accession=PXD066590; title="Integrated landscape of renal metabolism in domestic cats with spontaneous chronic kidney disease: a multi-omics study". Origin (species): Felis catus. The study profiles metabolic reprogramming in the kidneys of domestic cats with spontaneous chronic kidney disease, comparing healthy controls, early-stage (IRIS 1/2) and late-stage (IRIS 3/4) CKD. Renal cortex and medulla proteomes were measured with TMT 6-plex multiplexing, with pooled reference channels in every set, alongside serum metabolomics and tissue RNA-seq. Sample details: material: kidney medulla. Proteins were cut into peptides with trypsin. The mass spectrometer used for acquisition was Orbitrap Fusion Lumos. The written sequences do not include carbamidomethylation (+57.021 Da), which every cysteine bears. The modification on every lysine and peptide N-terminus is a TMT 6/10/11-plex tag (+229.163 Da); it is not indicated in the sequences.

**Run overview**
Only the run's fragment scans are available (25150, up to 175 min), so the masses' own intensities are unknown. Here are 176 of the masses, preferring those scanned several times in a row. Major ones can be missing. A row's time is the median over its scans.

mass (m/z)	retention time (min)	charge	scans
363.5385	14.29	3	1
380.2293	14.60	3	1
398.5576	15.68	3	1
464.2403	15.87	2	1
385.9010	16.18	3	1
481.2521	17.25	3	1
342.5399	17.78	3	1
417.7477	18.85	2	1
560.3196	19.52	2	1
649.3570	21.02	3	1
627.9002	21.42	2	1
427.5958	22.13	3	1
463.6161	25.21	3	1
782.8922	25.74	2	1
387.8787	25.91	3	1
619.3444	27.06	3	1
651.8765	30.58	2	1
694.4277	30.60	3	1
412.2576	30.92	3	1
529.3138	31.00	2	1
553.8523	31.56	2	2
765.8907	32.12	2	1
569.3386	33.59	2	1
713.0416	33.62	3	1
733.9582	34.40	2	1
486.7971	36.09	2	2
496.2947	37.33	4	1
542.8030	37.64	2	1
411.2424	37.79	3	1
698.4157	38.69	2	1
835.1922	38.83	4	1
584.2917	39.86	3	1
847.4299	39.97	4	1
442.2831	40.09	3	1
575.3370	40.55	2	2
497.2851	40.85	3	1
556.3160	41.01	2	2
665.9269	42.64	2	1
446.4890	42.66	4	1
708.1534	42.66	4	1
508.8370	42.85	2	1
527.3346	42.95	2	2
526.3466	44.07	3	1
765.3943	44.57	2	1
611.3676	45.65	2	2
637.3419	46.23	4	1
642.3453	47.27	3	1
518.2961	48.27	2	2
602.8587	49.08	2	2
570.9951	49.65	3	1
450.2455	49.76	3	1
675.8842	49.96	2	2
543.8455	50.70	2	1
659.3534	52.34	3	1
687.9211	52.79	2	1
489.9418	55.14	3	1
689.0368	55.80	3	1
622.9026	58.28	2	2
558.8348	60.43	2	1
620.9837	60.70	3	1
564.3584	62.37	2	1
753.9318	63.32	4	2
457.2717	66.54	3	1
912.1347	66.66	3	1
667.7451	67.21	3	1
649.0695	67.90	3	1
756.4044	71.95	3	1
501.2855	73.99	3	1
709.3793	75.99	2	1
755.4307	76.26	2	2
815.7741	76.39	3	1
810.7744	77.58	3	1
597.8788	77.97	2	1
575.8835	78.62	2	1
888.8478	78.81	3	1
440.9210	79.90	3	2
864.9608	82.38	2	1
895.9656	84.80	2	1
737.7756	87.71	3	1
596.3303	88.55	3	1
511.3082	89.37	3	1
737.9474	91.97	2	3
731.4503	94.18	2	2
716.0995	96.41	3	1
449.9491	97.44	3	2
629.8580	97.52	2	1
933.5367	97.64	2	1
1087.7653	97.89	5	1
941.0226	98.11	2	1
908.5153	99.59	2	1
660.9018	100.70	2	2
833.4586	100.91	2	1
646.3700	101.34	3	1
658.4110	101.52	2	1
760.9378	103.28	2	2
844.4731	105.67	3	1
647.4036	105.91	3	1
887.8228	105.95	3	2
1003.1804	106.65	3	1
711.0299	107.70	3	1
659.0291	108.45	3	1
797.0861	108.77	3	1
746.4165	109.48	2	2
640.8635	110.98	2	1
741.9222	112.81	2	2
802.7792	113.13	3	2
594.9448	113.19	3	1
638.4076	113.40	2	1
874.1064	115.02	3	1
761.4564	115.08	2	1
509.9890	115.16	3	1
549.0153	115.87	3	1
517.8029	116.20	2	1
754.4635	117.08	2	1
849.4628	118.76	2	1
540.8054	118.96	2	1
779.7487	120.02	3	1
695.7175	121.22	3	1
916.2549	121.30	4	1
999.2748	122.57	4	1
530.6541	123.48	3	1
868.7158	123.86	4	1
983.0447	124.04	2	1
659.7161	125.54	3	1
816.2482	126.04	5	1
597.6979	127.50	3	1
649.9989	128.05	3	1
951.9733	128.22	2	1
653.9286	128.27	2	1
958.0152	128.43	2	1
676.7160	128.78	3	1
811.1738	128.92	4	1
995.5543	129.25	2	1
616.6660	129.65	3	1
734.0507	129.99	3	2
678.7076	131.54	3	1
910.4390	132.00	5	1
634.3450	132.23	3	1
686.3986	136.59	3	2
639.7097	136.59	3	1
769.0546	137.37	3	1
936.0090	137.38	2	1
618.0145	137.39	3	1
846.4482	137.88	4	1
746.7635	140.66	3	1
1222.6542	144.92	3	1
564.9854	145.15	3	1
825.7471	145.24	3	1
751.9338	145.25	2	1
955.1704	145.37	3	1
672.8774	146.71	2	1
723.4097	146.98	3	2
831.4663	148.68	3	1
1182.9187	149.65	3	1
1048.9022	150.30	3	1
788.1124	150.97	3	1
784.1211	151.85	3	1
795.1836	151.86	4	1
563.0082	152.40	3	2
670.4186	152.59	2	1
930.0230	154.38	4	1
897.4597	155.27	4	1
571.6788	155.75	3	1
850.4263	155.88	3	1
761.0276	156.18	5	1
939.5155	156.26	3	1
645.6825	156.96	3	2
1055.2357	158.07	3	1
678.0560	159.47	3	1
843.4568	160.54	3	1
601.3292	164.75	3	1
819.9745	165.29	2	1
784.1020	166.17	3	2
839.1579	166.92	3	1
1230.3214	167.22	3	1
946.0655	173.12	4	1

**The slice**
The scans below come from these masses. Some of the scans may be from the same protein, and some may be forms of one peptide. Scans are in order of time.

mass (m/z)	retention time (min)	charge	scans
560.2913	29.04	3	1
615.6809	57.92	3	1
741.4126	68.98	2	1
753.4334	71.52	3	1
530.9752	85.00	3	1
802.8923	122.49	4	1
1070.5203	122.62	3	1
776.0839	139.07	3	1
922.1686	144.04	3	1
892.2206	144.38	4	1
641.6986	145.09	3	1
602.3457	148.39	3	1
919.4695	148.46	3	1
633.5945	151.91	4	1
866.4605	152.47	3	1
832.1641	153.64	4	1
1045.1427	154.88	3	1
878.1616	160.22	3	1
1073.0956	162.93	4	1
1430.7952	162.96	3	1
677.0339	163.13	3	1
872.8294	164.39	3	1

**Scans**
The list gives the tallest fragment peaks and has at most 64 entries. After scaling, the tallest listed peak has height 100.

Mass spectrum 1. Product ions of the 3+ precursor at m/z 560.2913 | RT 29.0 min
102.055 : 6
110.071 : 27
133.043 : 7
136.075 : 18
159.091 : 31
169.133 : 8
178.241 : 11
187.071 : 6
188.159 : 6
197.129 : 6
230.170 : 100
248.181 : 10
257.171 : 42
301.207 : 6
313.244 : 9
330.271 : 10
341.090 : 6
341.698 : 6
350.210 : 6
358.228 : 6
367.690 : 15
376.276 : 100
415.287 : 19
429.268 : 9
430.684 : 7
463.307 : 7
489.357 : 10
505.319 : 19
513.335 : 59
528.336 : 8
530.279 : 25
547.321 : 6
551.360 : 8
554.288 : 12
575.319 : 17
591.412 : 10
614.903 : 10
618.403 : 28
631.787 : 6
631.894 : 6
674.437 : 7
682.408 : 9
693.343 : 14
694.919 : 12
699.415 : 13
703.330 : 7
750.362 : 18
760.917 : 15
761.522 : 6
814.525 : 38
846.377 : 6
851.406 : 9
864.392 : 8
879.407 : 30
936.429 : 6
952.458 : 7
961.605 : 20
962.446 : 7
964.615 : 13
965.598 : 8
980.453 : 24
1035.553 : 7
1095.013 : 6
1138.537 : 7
Call: GGGEYGETWHK
Conf.: 99%
Source protein: Prolyl endopeptidase (PREP, A0ABI7VX42)
Explained peaks: 102.055 is Imm-E | 110.071 is Imm-H | 136.075 is Imm-Y | 159.091 is Imm-W | 187.071 is internal-GE | 230.170 is tag ion | 257.171 is y2++ | 341.698 is y3-NH3++ | 350.210 is y3++ | 376.276 is y1 | 513.335 is y2 | 530.279 is b4 | 554.288 is prec-H2O+++ | 693.343 is b5 | 699.415 is y3 | 750.362 is b6 | 851.406 is a7 | 879.407 is b7 | 952.458 is a8 | 962.446 is b8-H2O | 980.453 is b8

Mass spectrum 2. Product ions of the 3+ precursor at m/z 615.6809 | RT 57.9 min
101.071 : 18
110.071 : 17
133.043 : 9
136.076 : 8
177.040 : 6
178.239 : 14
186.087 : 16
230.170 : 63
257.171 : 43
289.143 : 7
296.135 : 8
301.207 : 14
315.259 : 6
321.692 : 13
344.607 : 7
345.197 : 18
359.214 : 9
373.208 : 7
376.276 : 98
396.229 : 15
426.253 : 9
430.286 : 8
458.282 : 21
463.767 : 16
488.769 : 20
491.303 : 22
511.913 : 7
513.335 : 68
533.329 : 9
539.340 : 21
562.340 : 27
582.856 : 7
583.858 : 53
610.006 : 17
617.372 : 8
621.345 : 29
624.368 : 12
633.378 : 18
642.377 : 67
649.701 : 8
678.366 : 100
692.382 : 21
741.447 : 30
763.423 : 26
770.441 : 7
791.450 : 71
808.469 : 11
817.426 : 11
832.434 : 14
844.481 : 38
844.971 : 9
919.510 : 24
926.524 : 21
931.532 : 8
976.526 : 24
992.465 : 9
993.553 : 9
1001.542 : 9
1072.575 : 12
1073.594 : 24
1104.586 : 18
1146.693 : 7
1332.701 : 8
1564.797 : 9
Call: DIYGLQGQVEHK
Conf.: 99%
Source protein: Lipid droplet-associated hydrolase (LDAH, A0ABI7X6N9)
Explained peaks: 101.071 is Imm-Q | 110.071 is Imm-H | 136.076 is Imm-Y | 186.087 is internal-QG | 230.170 is tag ion | 257.171 is y2++ | 321.692 is y3++ | 345.197 is b1 | 376.276 is y1 | 426.253 is y5-H2O++ | 430.286 is a2 | 458.282 is b2 | 463.767 is y6++ | 513.335 is y2 | 610.006 is prec-NH3+++ | 621.345 is b3 | 624.368 is y3-H2O | 642.377 is y3 | 678.366 is b4 | 741.447 is y4 | 791.450 is b5 | 919.510 is b6 | 926.524 is y6 | 976.526 is b7 | 1104.586 is b8 | 1332.701 is b10

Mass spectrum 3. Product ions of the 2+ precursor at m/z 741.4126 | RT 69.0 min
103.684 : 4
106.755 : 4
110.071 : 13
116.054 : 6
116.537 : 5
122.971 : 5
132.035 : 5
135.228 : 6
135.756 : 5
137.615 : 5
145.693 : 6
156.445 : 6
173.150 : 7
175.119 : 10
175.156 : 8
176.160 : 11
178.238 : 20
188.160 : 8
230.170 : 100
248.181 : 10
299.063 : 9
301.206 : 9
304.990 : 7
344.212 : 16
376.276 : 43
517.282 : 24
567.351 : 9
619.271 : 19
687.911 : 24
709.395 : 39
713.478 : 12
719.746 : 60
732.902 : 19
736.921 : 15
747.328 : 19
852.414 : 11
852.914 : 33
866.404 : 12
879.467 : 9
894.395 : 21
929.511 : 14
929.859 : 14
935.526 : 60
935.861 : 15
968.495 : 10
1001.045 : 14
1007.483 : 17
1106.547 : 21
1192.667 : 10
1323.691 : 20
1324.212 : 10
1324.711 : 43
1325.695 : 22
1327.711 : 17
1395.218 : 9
Call: NCDQFLVK
Conf.: 99%
Source protein: Iron-responsive element-binding protein 1 (ACO1, A0ABI7X6T6)
Explained peaks: 230.170 is tag ion | 344.212 is b1 | 376.276 is y1 | 619.271 is b3 | 732.902 is prec-NH3++ | 747.328 is b4 | 866.404 is a5 | 894.395 is b5 | 1007.483 is b6 | 1106.547 is b7

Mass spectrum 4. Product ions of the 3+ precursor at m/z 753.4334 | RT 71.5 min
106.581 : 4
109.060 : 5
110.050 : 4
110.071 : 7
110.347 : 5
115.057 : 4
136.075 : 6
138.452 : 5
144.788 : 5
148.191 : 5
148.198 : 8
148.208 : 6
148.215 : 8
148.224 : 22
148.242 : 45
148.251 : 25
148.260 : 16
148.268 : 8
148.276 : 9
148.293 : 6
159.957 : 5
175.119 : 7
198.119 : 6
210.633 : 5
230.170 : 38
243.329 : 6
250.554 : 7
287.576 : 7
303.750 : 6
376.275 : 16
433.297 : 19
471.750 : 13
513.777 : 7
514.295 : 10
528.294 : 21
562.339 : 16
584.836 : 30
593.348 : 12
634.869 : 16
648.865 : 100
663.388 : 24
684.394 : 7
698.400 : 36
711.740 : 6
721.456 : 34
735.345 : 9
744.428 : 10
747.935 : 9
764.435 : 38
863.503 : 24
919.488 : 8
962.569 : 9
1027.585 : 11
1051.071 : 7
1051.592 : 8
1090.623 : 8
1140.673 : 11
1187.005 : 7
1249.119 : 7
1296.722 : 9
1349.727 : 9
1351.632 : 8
Call: NRPNSGSLIQVVTTEGK
Conf.: 99%
Source protein: Dihydropteridine reductase (QDPR, A0ABI7Z0V0)
Explained peaks: 230.170 is tag ion | 376.275 is y1 | 433.297 is y2 | 471.750 is b7++ | 528.294 is b8++ | 562.339 is y3 | 584.836 is b9++ | 648.865 is b10++ | 663.388 is y4 | 698.400 is b11++ | 747.935 is b12++ | 764.435 is y5 | 863.503 is y6 | 962.569 is y7 | 1090.623 is y8 | 1296.722 is b10

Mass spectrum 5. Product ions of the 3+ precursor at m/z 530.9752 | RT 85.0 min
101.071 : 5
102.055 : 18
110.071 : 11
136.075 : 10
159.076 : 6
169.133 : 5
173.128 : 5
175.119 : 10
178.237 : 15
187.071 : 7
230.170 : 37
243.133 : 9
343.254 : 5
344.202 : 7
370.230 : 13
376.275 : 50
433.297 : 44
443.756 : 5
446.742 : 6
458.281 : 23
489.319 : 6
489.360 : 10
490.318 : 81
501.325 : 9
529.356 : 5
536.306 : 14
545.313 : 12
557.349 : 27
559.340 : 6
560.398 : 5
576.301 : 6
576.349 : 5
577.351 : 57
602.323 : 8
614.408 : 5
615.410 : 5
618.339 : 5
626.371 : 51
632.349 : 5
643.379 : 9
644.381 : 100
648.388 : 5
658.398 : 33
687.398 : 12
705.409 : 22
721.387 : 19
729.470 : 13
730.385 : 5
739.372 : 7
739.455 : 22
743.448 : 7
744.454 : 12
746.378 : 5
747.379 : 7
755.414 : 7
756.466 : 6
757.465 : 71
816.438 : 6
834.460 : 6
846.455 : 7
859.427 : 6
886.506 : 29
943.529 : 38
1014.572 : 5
Call: IDVSIEGASGGK
Conf.: 99%
Source protein: Dihydrolipoyl dehydrogenase (DLD, A0ABI7X6D9)
Explained peaks: 102.055 is Imm-E | 159.076 is internal-AS | 187.071 is internal-EG | 230.170 is tag ion | 243.133 is internal-IE | 343.254 is b1 | 344.202 is y6-H2O++ | 376.275 is y1 | 433.297 is y2 | 458.281 is b2 | 490.318 is y3 | 529.356 is a3 | 557.349 is b3 | 559.340 is y4-H2O | 577.351 is y4 | 626.371 is b4-H2O | 644.381 is b4 | 648.388 is y5 | 687.398 is y6-H2O | 705.409 is y6 | 729.470 is a5 | 739.455 is b5-H2O | 757.465 is b5 | 816.438 is y7-H2O | 886.506 is b6 | 943.529 is b7 | 1014.572 is b8

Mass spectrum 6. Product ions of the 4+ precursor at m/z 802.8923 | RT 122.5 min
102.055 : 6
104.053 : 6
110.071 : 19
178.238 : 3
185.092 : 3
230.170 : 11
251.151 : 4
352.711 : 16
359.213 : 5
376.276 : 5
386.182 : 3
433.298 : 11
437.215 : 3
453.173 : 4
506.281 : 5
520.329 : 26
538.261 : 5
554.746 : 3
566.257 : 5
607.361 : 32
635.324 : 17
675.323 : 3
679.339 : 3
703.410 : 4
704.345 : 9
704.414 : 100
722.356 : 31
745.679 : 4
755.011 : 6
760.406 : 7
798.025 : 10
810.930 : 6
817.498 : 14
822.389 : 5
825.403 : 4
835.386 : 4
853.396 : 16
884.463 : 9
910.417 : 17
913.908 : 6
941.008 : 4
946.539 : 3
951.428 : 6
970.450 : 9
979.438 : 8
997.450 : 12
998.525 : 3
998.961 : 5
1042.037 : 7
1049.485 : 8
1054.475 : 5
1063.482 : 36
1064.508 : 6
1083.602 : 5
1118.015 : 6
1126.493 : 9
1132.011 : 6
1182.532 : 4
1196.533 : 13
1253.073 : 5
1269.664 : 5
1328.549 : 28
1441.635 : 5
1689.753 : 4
Call: EFESMGSESDIFTHLGEHELPSSGK
Conf.: 99%
Source protein: Fibrinogen alpha chain (FGA, A0ABI7Z0H7)
Explained peaks: 102.055 is Imm-E | 104.053 is Imm-M | 110.071 is Imm-H | 185.092 is internal-PS | 230.170 is tag ion | 251.151 is internal-HL | 352.711 is y5++ | 359.213 is b1 | 376.276 is y1 | 386.182 is internal-FTH | 433.298 is y2 | 437.215 is internal-HLGE | 453.173 is internal-GEHE | 506.281 is b2 | 520.329 is y3 | 607.361 is y4 | 635.324 is b3 | 704.345 is b4-H2O | 704.414 is y5 | 722.356 is b4 | 755.011 is b18+++ | 760.406 is y12++ | 798.025 is b19+++ | 810.930 is y13++ | 817.498 is y6 | 825.403 is a5 | 835.386 is b5-H2O | 853.396 is b5 | 884.463 is y14++ | 910.417 is b6 | 913.908 is b14++ | 941.008 is y15++ | 946.539 is y7 | 970.450 is b15++ | 979.438 is b7-H2O | 997.450 is b7 | 998.525 is y16++ | 998.961 is b16++ | 1042.037 is y17++ | 1054.475 is b17-H2O++ | 1063.482 is b17++ | 1083.602 is y8 | 1126.493 is b8 | 1132.011 is b18++ | 1196.533 is b19++ | 1253.073 is b20++ | 1269.664 is y10 | 1328.549 is b10 | 1441.635 is b11 | 1689.753 is b13

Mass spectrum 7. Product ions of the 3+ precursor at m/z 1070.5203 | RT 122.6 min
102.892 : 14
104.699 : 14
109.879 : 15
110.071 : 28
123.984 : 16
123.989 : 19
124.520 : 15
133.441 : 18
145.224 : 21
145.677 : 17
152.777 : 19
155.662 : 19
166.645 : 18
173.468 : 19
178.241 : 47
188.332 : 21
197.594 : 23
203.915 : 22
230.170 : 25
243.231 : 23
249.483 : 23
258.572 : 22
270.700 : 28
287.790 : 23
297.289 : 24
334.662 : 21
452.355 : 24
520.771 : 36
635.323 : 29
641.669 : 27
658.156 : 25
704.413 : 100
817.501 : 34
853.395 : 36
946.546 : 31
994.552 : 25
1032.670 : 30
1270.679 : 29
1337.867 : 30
Call: EFESMGSESDIFTHLGEHELPSSGK with an M+1 precursor
Conf.: 60%
Source protein: Fibrinogen alpha chain (FGA, A0ABI7Z0H7), if the peptide is right
Explained peaks: 110.071 is Imm-H | 230.170 is tag ion | 635.323 is b3 | 704.413 is y5 | 817.501 is y6 | 853.395 is b5 | 946.546 is y7

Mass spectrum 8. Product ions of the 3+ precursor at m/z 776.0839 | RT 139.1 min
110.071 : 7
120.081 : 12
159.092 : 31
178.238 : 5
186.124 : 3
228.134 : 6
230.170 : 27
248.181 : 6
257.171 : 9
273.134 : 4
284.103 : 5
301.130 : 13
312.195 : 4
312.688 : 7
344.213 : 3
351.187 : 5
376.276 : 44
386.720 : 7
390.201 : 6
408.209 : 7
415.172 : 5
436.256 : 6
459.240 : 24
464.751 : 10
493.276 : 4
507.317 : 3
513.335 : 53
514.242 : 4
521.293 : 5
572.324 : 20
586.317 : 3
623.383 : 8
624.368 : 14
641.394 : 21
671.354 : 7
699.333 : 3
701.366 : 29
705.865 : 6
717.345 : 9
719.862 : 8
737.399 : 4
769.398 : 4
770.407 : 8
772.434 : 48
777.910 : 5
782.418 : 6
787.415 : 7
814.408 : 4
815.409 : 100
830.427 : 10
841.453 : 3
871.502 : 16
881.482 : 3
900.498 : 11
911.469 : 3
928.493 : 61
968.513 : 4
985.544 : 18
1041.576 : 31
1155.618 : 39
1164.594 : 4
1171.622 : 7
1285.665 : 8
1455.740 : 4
Call: NDIENILNWNVMQHK
Conf.: 99%
Source protein: Iron-responsive element-binding protein 1 (ACO1, A0ABI7X6T6)
Explained peaks: 110.071 is Imm-H | 159.092 is Imm-W | 228.134 is internal-NI | 230.170 is tag ion | 257.171 is y2++ | 273.134 is internal-NW-CO | 301.130 is internal-NW | 312.688 is y3-NH3++ | 344.213 is b1 | 376.276 is y1 | 386.720 is y4++ | 415.172 is internal-NWN | 436.256 is y5++ | 459.240 is b2 | 493.276 is y6++ | 513.335 is y2 | 514.242 is internal-NWNV | 572.324 is b3 | 586.317 is y7++ | 623.383 is y3-H2O | 624.368 is y3-NH3 | 641.394 is y3 | 701.366 is b4 | 770.407 is prec-NH3+++ | 772.434 is y4 | 787.415 is a5 | 815.409 is b5 | 871.502 is y5 | 900.498 is a6 | 911.469 is b6-NH3 | 928.493 is b6 | 968.513 is y6-NH3 | 985.544 is y6 | 1041.576 is b7 | 1155.618 is b8 | 1171.622 is y7 | 1285.665 is y8 | 1455.740 is b10

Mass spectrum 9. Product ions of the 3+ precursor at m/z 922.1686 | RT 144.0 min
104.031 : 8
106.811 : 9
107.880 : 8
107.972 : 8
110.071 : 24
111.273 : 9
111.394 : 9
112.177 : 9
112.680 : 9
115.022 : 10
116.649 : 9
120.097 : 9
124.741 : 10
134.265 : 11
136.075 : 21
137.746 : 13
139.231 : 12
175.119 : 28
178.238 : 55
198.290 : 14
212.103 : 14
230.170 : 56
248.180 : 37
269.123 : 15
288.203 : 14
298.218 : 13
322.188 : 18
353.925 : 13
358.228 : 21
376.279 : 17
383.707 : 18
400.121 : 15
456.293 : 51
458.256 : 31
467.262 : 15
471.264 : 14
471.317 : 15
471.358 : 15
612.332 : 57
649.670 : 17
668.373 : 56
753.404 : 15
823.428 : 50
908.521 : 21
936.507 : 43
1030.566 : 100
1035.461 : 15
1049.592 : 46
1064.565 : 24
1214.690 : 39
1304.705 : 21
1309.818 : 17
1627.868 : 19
Call: GGGGPGPGGLQSGQTIALPAQGLIEFR
Conf.: 90%
Source protein: Purine rich element binding protein B (PURB, A0ABI7XAG7)
Explained peaks: 175.119 is y1 | 212.103 is internal-GGP | 230.170 is tag ion | 269.123 is internal-GGGP | 322.188 is y2 | 458.256 is b4 | 467.262 is y8++ | 612.332 is b6 | 823.428 is b9 | 908.521 is a10 | 936.507 is b10 | 1030.566 is y9 | 1064.565 is b11 | 1214.690 is y11

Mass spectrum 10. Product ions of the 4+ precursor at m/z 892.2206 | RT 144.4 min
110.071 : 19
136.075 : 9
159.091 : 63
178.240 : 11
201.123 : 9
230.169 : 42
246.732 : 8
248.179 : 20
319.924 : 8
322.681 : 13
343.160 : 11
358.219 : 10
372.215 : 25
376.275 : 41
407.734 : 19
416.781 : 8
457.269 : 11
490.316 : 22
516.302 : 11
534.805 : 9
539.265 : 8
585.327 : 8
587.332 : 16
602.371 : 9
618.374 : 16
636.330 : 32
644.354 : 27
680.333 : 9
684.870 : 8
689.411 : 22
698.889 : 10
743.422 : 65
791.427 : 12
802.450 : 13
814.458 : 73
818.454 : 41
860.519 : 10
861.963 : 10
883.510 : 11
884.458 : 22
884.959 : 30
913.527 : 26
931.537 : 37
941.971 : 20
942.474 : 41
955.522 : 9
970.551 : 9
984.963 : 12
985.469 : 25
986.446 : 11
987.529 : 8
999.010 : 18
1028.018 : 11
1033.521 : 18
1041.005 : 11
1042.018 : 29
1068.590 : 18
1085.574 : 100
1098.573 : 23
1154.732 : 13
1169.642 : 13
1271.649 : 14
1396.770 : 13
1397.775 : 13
Call: ASQAGVAVGDWVLSIDGENAGGLTHIEAQNK
Conf.: 99%
Source protein: PDZ and LIM domain protein 7 (PDLIM7, A0ABI7Y8F4)
Explained peaks: 110.071 is Imm-H | 159.091 is Imm-W | 201.123 is internal-LS | 230.169 is tag ion | 343.160 is internal-AVGD | 376.275 is y1 | 457.269 is y6-H2O++ | 490.316 is y2 | 534.805 is y7++ | 585.327 is y8++ | 587.332 is b4 | 618.374 is y3 | 644.354 is b5 | 689.411 is y4 | 698.889 is y11++ | 743.422 is b6 | 791.427 is y13++ | 814.458 is b7 | 818.454 is y5 | 884.458 is y15++ | 884.959 is y15++ iso1 | 913.527 is b8 | 931.537 is y6 | 941.971 is y16++ | 942.474 is y16++ iso1 | 970.551 is b9 | 1033.521 is y18-NH3++ | 1068.590 is y7 | 1085.574 is b10 | 1098.573 is y19++ | 1169.642 is y8 | 1271.649 is b11 | 1396.770 is y11 | 1397.775 is y11 iso1

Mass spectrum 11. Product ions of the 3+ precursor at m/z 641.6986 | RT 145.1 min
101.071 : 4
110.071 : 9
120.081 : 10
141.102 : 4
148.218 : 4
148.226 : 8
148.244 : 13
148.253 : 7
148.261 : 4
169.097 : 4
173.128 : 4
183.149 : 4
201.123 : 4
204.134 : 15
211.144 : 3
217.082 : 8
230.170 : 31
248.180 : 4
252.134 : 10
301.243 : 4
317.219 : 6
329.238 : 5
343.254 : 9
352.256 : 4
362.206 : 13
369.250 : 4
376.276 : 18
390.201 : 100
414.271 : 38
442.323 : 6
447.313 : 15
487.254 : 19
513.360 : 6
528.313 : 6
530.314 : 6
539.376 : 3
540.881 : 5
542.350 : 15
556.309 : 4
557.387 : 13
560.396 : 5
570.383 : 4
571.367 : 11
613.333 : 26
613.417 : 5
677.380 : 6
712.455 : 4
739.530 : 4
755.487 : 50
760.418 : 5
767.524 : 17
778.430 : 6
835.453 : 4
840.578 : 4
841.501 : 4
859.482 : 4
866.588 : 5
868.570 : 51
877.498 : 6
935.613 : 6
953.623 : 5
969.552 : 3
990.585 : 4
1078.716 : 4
Call: NSVFTVLDEEIAK
Conf.: 90%
Source protein: Microtubule actin crosslinking factor 1 (MACF1, A0ABI8AFZ0)
Explained peaks: 120.081 is Imm-F | 230.170 is tag ion | 376.276 is y1 | 447.313 is y2 | 530.314 is b3 | 560.396 is y3 | 677.380 is b4 | 760.418 is b5-H2O | 778.430 is b5 | 859.482 is b6-H2O | 877.498 is b6 | 990.585 is b7

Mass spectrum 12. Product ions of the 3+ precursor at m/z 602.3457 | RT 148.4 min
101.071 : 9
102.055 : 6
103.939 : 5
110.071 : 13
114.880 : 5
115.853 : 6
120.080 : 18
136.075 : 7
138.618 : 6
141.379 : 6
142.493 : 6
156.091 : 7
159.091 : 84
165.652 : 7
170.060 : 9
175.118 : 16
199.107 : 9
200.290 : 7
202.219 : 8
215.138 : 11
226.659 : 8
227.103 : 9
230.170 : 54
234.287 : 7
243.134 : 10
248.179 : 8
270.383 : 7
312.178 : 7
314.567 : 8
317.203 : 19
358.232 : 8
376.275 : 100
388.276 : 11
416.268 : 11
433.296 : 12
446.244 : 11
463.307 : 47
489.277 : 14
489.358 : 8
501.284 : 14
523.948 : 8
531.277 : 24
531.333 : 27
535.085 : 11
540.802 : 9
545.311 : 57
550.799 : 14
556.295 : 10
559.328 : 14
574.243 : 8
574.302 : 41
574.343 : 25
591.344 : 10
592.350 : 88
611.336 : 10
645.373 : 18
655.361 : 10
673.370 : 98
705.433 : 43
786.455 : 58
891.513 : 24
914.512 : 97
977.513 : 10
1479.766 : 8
Call: EAGSVLQWLESK
Conf.: 99%
Source protein: Microtubule actin crosslinking factor 1 (MACF1, A0ABI8AFZ0)
Explained peaks: 101.071 is Imm-Q | 102.055 is Imm-E | 159.091 is Imm-W | 215.138 is internal-LE-CO | 230.170 is tag ion | 243.134 is internal-LE | 376.275 is y1 | 463.307 is y2 | 501.284 is y6-H2O++ | 556.295 is b4-H2O | 574.302 is b4 | 574.343 is y3-H2O | 592.350 is y3 | 645.373 is a5 | 655.361 is b5-H2O | 673.370 is b5 | 705.433 is y4 | 786.455 is b6 | 891.513 is y5 | 914.512 is b7

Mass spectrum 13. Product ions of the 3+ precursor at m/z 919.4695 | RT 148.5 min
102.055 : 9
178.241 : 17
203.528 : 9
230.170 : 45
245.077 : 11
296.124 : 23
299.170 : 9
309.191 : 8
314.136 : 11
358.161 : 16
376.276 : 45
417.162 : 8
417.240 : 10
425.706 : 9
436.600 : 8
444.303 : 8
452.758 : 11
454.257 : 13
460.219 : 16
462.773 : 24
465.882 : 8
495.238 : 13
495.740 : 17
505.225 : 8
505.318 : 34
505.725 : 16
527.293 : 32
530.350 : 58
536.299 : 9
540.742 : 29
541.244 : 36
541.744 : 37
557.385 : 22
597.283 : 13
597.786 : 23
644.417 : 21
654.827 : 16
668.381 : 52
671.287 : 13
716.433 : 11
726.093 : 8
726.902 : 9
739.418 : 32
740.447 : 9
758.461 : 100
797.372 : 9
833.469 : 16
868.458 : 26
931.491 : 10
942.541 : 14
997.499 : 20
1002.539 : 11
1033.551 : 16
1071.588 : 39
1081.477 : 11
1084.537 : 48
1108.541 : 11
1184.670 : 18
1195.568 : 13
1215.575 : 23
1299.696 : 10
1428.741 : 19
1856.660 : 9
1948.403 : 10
Call: ITLSNPSELDELMSEEAYEK
Conf.: 99%
Source protein: Glycine cleavage system H protein (GCSH, A0ABI7WT39)
Explained peaks: 102.055 is Imm-E | 230.170 is tag ion | 245.077 is internal-DE | 296.124 is internal-PSE-H2O | 314.136 is internal-PSE | 358.161 is internal-ELD | 376.276 is y1 | 417.162 is internal-SEEA | 444.303 is b2 | 505.318 is y2 | 557.385 is b3 | 644.417 is b4 | 668.381 is y3 | 671.287 is internal-PSELDE | 739.418 is y4 | 740.447 is b5-H2O | 758.461 is b5 | 868.458 is y5 | 942.541 is b7 | 997.499 is y6 | 1071.588 is b8 | 1084.537 is y7 | 1184.670 is b9 | 1215.575 is y8 | 1299.696 is b10 | 1428.741 is b11

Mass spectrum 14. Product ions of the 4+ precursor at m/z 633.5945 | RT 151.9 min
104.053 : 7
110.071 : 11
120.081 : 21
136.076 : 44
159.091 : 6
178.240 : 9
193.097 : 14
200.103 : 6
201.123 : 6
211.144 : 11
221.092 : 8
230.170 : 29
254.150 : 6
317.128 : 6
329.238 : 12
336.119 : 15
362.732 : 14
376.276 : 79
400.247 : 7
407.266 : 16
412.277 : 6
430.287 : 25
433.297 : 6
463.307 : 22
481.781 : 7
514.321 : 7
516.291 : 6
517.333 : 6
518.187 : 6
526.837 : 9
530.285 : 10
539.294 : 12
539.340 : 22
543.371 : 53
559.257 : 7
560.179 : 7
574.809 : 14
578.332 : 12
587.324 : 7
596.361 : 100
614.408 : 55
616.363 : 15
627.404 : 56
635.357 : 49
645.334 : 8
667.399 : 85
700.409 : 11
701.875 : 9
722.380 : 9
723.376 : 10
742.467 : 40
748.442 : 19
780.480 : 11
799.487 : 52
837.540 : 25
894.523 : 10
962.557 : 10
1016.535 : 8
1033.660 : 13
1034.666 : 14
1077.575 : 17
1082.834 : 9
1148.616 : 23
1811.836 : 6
Call: VTIAQGYDALSSMANIAGYK
Conf.: 99%
Source protein: proton-translocating NAD(P)(+) transhydrogenase (NNT, A0ABI7ZK95)
Explained peaks: 104.053 is Imm-M | 136.076 is Imm-Y | 193.097 is internal-GY-CO | 200.103 is internal-AQ | 201.123 is internal-LS | 221.092 is internal-GY | 230.170 is tag ion | 317.128 is internal-MAN | 329.238 is b1 | 336.119 is internal-GYD | 376.276 is y1 | 412.277 is b2-H2O | 430.287 is b2 | 539.340 is y2 | 543.371 is b3 | 596.361 is y3 | 614.408 is b4 | 667.399 is y4 | 742.467 is b5 | 780.480 is y5 | 799.487 is b6 | 894.523 is y6 | 962.557 is b7 | 1077.575 is b8 | 1148.616 is b9

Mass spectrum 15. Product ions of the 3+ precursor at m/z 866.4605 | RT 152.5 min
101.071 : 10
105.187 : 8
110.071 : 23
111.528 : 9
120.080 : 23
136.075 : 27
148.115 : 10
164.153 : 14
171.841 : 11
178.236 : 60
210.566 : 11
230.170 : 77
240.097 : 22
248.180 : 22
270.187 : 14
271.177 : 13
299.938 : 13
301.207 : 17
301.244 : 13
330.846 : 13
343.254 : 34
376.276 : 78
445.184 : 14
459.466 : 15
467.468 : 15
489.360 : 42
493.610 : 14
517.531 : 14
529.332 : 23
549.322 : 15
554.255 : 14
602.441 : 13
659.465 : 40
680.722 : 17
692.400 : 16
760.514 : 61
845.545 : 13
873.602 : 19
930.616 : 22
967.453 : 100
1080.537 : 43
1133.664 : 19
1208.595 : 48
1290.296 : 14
Call: LWYCDLQQESN[+0.9840]GITGILK
Conf.: 85%
Source protein: Prolyl endopeptidase (PREP, A0ABI7VX42)
Explained peaks: 101.071 is Imm-Q | 136.075 is Imm-Y | 230.170 is tag ion | 343.254 is b1 | 376.276 is y1 | 489.360 is y2 | 529.332 is b2 | 602.441 is y3 | 659.465 is y4 | 692.400 is b3 | 760.514 is y5 | 873.602 is y6 | 930.616 is y7 | 967.453 is b5 | 1080.537 is b6 | 1208.595 is b7

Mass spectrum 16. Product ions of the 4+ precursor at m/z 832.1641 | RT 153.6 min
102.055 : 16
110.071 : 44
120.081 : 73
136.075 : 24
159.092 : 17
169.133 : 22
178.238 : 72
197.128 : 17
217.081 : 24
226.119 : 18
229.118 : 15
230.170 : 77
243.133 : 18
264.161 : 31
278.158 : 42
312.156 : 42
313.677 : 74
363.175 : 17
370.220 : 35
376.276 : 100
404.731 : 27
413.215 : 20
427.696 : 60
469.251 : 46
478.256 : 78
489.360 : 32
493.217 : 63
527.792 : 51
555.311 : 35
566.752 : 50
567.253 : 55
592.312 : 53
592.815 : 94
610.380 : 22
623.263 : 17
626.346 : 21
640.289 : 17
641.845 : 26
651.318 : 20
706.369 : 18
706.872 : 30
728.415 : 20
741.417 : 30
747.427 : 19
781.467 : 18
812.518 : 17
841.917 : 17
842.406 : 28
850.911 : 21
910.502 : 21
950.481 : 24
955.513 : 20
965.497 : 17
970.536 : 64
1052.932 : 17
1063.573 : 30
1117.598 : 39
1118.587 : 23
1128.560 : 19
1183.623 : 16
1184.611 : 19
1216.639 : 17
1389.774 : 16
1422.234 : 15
Call: STHALSEVEVESDSFMNAVLWLHTHLGS
Conf.: 90%
Source protein: Acylamino-acid-releasing enzyme (RNF123, A0ABI7ZM50)
Explained peaks: 102.055 is Imm-E | 110.071 is Imm-H | 120.081 is Imm-F | 159.092 is Imm-W | 230.170 is tag ion | 278.158 is b3++ | 313.677 is b4++ | 370.220 is b5++ | 404.731 is b6-H2O++ | 413.215 is y4 | 469.251 is b7-H2O++ | 478.256 is b7++ | 527.792 is b8++ | 555.311 is b3 | 592.312 is b9++ | 626.346 is b4 | 641.845 is b10++ | 651.318 is y6 | 706.369 is b11++ | 706.872 is b11++ iso1 | 841.917 is b14-H2O++ | 850.911 is b14++ | 950.481 is y8 | 955.513 is b7 | 1063.573 is y9 | 1183.623 is b9

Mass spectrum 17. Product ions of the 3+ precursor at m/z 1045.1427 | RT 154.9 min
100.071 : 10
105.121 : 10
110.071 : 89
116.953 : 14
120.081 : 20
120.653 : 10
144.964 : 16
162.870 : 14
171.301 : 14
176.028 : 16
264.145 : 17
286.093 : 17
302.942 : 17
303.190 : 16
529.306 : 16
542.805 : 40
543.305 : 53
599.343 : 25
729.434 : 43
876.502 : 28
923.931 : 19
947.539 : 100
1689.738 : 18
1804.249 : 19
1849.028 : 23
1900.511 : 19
Call: SIIADFAHLVETCCQAEESEMCFR with an M+1 precursor
Conf.: 60%
Source protein: Albumin domain-containing protein (LOC101095098, A0ABI7XF01), if the peptide is right
Explained peaks: 110.071 is Imm-H | 120.081 is Imm-F | 542.805 is b8++ | 543.305 is b8++ iso1 | 599.343 is b9++ | 729.434 is b5 | 876.502 is b6 | 947.539 is b7

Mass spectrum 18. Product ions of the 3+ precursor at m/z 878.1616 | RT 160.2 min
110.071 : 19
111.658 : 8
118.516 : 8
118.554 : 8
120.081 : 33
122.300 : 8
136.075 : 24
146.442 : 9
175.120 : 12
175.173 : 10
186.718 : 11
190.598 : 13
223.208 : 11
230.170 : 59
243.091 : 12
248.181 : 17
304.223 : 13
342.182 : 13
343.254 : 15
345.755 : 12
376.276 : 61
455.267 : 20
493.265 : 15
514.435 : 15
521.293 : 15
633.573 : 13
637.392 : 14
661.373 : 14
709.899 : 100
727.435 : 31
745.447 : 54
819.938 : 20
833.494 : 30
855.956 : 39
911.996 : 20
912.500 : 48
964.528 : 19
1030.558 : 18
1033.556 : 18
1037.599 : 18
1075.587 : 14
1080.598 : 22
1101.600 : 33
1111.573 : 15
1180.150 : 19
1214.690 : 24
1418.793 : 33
Call: ILM[+15.9949]AAPGMAIPPFIMNTLEK
Conf.: 90%
Source protein: Sidoreflexin (SFXN1, A0ABI7ZQY0)
Explained peaks: 120.081 is Imm-F | 230.170 is tag ion | 342.182 is internal-PPF | 343.254 is b1 | 376.276 is y1 | 455.267 is internal-IPPF | 661.373 is y9++ | 709.899 is y10++ | 727.435 is b5-H2O | 745.447 is b5 | 833.494 is y5 | 964.528 is y6 | 1030.558 is b8 | 1037.599 is b9-CH4SO | 1101.600 is b9 | 1214.690 is b10 | 1418.793 is y10

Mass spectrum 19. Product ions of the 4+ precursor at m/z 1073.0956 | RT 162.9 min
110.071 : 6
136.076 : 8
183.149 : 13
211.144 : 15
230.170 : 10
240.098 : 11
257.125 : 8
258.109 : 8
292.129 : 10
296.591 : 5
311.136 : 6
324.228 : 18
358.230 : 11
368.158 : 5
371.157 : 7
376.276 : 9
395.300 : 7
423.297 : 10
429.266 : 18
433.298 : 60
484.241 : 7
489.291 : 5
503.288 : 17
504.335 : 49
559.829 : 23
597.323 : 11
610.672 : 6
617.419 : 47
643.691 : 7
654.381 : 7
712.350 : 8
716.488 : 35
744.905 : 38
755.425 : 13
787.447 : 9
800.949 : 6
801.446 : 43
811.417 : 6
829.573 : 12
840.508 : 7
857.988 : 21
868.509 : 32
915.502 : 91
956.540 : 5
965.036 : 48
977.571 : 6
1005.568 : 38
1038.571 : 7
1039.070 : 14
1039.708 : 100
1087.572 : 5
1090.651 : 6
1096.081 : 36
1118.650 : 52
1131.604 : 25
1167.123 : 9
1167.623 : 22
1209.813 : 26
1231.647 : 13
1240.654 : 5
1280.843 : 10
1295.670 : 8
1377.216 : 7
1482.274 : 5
Call: QAPQTIHLPSGEILDVFDAAEQYQQAGLPLIVLAGK
Conf.: 99%
Source protein: Iron-responsive element-binding protein 1 (ACO1, A0ABI7X6T6)
Explained peaks: 110.071 is Imm-H | 136.076 is Imm-Y | 183.149 is internal-LP-CO | 211.144 is internal-LP | 230.170 is tag ion | 240.098 is internal-EQ-H2O | 257.125 is internal-QQ | 258.109 is internal-EQ | 292.129 is internal-QY | 324.228 is internal-LPL | 358.230 is b1 | 371.157 is internal-PSGE | 376.276 is y1 | 423.297 is internal-PLIV | 429.266 is b2 | 433.298 is y2 | 484.241 is internal-PSGEI | 503.288 is b7++ | 504.335 is y3 | 559.829 is b8++ | 597.323 is internal-PSGEIL | 617.419 is y4 | 654.381 is b4 | 716.488 is y5 | 744.905 is b12++ | 755.425 is b5 | 801.446 is b13++ | 829.573 is y6 | 857.988 is b14++ | 868.509 is b6 | 915.502 is b15++ | 965.036 is b16++ | 977.571 is a7 | 1005.568 is b7 | 1038.571 is b17++ | 1039.070 is b17++ iso1 | 1039.708 is y8 | 1087.572 is b18-NH3++ | 1090.651 is a8 | 1096.081 is b18++ | 1118.650 is b8 | 1131.604 is b19++ | 1167.123 is b20++ | 1167.623 is b20++ iso1 | 1209.813 is y10 | 1231.647 is b21++ | 1280.843 is y11 | 1295.670 is b22++ | 1377.216 is b23++

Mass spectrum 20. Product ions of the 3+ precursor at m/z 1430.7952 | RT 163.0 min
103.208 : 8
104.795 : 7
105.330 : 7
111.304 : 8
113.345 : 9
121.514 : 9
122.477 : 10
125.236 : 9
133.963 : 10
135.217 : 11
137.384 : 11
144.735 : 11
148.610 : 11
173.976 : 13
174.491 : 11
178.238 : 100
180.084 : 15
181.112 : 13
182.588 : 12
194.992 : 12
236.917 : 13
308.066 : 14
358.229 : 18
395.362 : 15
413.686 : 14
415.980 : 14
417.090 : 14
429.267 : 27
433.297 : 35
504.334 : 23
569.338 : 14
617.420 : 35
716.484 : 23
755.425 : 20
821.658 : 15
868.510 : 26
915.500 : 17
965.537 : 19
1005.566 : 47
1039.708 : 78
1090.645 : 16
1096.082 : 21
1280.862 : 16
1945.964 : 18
Call: QAPQTIHLPSGEILDVFDAAEQYQQAGLPLIVLAGK with an M+1 precursor
Conf.: 90%
Source protein: Iron-responsive element-binding protein 1 (ACO1, A0ABI7X6T6)
Explained peaks: 358.229 is b1 | 429.267 is b2 | 433.297 is y2 | 504.334 is y3 | 617.420 is y4 | 716.484 is y5 | 755.425 is b5 | 868.510 is b6 | 915.500 is b15++ | 1005.566 is b7 | 1039.708 is y8 | 1096.082 is b18++ | 1280.862 is y11

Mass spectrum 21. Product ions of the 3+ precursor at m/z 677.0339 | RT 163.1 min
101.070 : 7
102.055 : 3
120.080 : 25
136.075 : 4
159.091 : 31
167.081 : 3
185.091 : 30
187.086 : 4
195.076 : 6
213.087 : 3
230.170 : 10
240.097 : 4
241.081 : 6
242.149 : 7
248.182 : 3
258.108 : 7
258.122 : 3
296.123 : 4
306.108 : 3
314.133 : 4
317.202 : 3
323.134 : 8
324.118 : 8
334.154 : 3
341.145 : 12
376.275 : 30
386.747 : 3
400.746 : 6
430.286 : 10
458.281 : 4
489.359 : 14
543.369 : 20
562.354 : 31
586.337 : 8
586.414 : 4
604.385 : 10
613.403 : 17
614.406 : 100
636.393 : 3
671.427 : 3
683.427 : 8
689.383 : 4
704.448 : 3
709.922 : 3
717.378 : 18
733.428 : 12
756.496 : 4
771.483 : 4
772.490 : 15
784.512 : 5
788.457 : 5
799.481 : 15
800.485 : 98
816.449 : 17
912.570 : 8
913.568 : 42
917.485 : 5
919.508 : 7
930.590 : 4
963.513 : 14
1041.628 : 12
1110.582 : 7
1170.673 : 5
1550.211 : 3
Call: LDQMVFFWEDIK
Conf.: 99%
Source protein: Microtubule actin crosslinking factor 1 (MACF1, A0ABI8AFZ0)
Explained peaks: 101.070 is Imm-Q | 102.055 is Imm-E | 120.080 is Imm-F | 159.091 is Imm-W | 230.170 is tag ion | 376.275 is y1 | 430.286 is a2 | 458.281 is b2 | 489.359 is y2 | 586.337 is b3 | 604.385 is y3 | 689.383 is a4 | 717.378 is b4 | 733.428 is y4 | 788.457 is a5 | 816.449 is b5 | 919.508 is y5 | 963.513 is b6 | 1110.582 is b7

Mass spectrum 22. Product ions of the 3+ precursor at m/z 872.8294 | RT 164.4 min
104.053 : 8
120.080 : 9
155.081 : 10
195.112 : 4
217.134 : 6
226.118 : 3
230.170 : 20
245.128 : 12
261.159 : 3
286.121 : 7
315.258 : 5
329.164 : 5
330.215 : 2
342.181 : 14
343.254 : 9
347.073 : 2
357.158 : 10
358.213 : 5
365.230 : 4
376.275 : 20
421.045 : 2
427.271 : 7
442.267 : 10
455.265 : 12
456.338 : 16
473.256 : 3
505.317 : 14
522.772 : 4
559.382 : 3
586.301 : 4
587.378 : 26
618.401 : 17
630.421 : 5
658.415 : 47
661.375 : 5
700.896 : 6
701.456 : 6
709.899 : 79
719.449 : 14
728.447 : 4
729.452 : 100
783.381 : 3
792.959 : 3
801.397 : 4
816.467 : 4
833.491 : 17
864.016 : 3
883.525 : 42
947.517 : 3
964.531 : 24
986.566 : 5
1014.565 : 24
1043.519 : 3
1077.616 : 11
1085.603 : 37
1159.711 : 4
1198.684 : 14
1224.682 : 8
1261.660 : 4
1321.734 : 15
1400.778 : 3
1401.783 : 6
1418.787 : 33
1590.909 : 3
Against scan 18, the neutral mass is about 16.00 Da lighter. Shared peaks include scan 18's b1, y1, y5, y6, y9++, y10 and y10++. Shifted by that mass: that scan's b5 to 729.452, b8 to 1014.565, b9 to 1085.603, b10 to 1198.684.
Call: ILMAAPGMAIPPFIMNTLEK
Conf.: 99%
Source protein: Sidoreflexin (SFXN1, A0ABI7ZQY0)
Explained peaks: 104.053 is Imm-M | 120.080 is Imm-F | 155.081 is internal-PG | 195.112 is internal-PP | 217.134 is internal-PF-CO | 226.118 is internal-APG | 230.170 is tag ion | 245.128 is internal-PF | 261.159 is internal-FI | 286.121 is internal-PGM | 315.258 is a1 | 342.181 is internal-PPF | 343.254 is b1 | 357.158 is internal-APGM | 358.213 is internal-PFI | 376.275 is y1 | 455.265 is internal-IPPF | 456.338 is b2 | 505.317 is y2 | 559.382 is a3 | 586.301 is internal-PPFIM | 587.378 is b3 | 618.401 is y3 | 630.421 is a4 | 658.415 is b4 | 661.375 is y9++ | 700.896 is y10-H2O++ | 701.456 is a5 | 709.899 is y10++ | 719.449 is y4 | 729.452 is b5 | 792.959 is y12-H2O++ | 816.467 is y5-NH3 | 833.491 is y5 | 883.525 is b7 | 964.531 is y6 | 986.566 is a8 | 1014.565 is b8 | 1077.616 is y7 | 1085.603 is b9 | 1198.684 is b10 | 1224.682 is y8 | 1321.734 is y9 | 1400.778 is y10-H2O | 1418.787 is y10

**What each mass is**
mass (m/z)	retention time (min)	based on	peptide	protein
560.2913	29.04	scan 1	GGGEYGETWHK	PREP
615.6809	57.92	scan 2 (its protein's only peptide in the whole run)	DIYGLQGQVEHK	LDAH (rests on one peptide)
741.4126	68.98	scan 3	NCDQFLVK	ACO1
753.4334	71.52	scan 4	NRPNSGSLIQVVTTEGK	QDPR
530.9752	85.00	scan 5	IDVSIEGASGGK	DLD
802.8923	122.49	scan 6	EFESMGSESDIFTHLGEHELPSSGK	FGA
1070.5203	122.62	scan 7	EFESMGSESDIFTHLGEHELPSSGK with an M+1 precursor (uncertain)	FGA, if the peptide is right
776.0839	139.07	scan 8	NDIENILNWNVMQHK	ACO1
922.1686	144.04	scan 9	GGGGPGPGGLQSGQTIALPAQGLIEFR	PURB
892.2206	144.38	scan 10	ASQAGVAVGDWVLSIDGENAGGLTHIEAQNK	PDLIM7
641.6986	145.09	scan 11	NSVFTVLDEEIAK	MACF1
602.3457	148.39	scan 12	EAGSVLQWLESK	MACF1
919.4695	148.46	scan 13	ITLSNPSELDELMSEEAYEK	GCSH
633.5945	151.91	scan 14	VTIAQGYDALSSMANIAGYK	NNT
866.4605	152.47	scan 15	LWYCDLQQESN[+0.9840]GITGILK	PREP
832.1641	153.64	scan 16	STHALSEVEVESDSFMNAVLWLHTHLGS	RNF123
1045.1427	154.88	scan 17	SIIADFAHLVETCCQAEESEMCFR with an M+1 precursor (uncertain)	Albumin domain-containing protein (A0ABI7XF01), if the peptide is right
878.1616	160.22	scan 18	ILM[+15.9949]AAPGMAIPPFIMNTLEK	SFXN1
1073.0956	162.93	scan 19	QAPQTIHLPSGEILDVFDAAEQYQQAGLPLIVLAGK	ACO1
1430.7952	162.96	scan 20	QAPQTIHLPSGEILDVFDAAEQYQQAGLPLIVLAGK with an M+1 precursor	ACO1
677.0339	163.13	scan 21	LDQMVFFWEDIK	MACF1
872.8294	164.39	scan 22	ILMAAPGMAIPPFIMNTLEK	SFXN1

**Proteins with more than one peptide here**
- Scans 1 and 15: 2 peptides of Prolyl endopeptidase (PREP, A0ABI7VX42). These scans cover residues 282-299 and 527-537 of its 731 residues.
- Scans 3, 8, 19 and 20: 3 peptides of Iron-responsive element-binding protein 1 (ACO1, A0ABI7X6T6). These scans cover residues 49-56, 58-72 and 770-805 of its 922 residues.
- Scans 11, 12 and 21: 3 peptides of Microtubule actin crosslinking factor 1 (MACF1, A0ABI8AFZ0). These scans cover residues 1201-1213, 4455-4466 and 6069-6080 of its 7545 residues.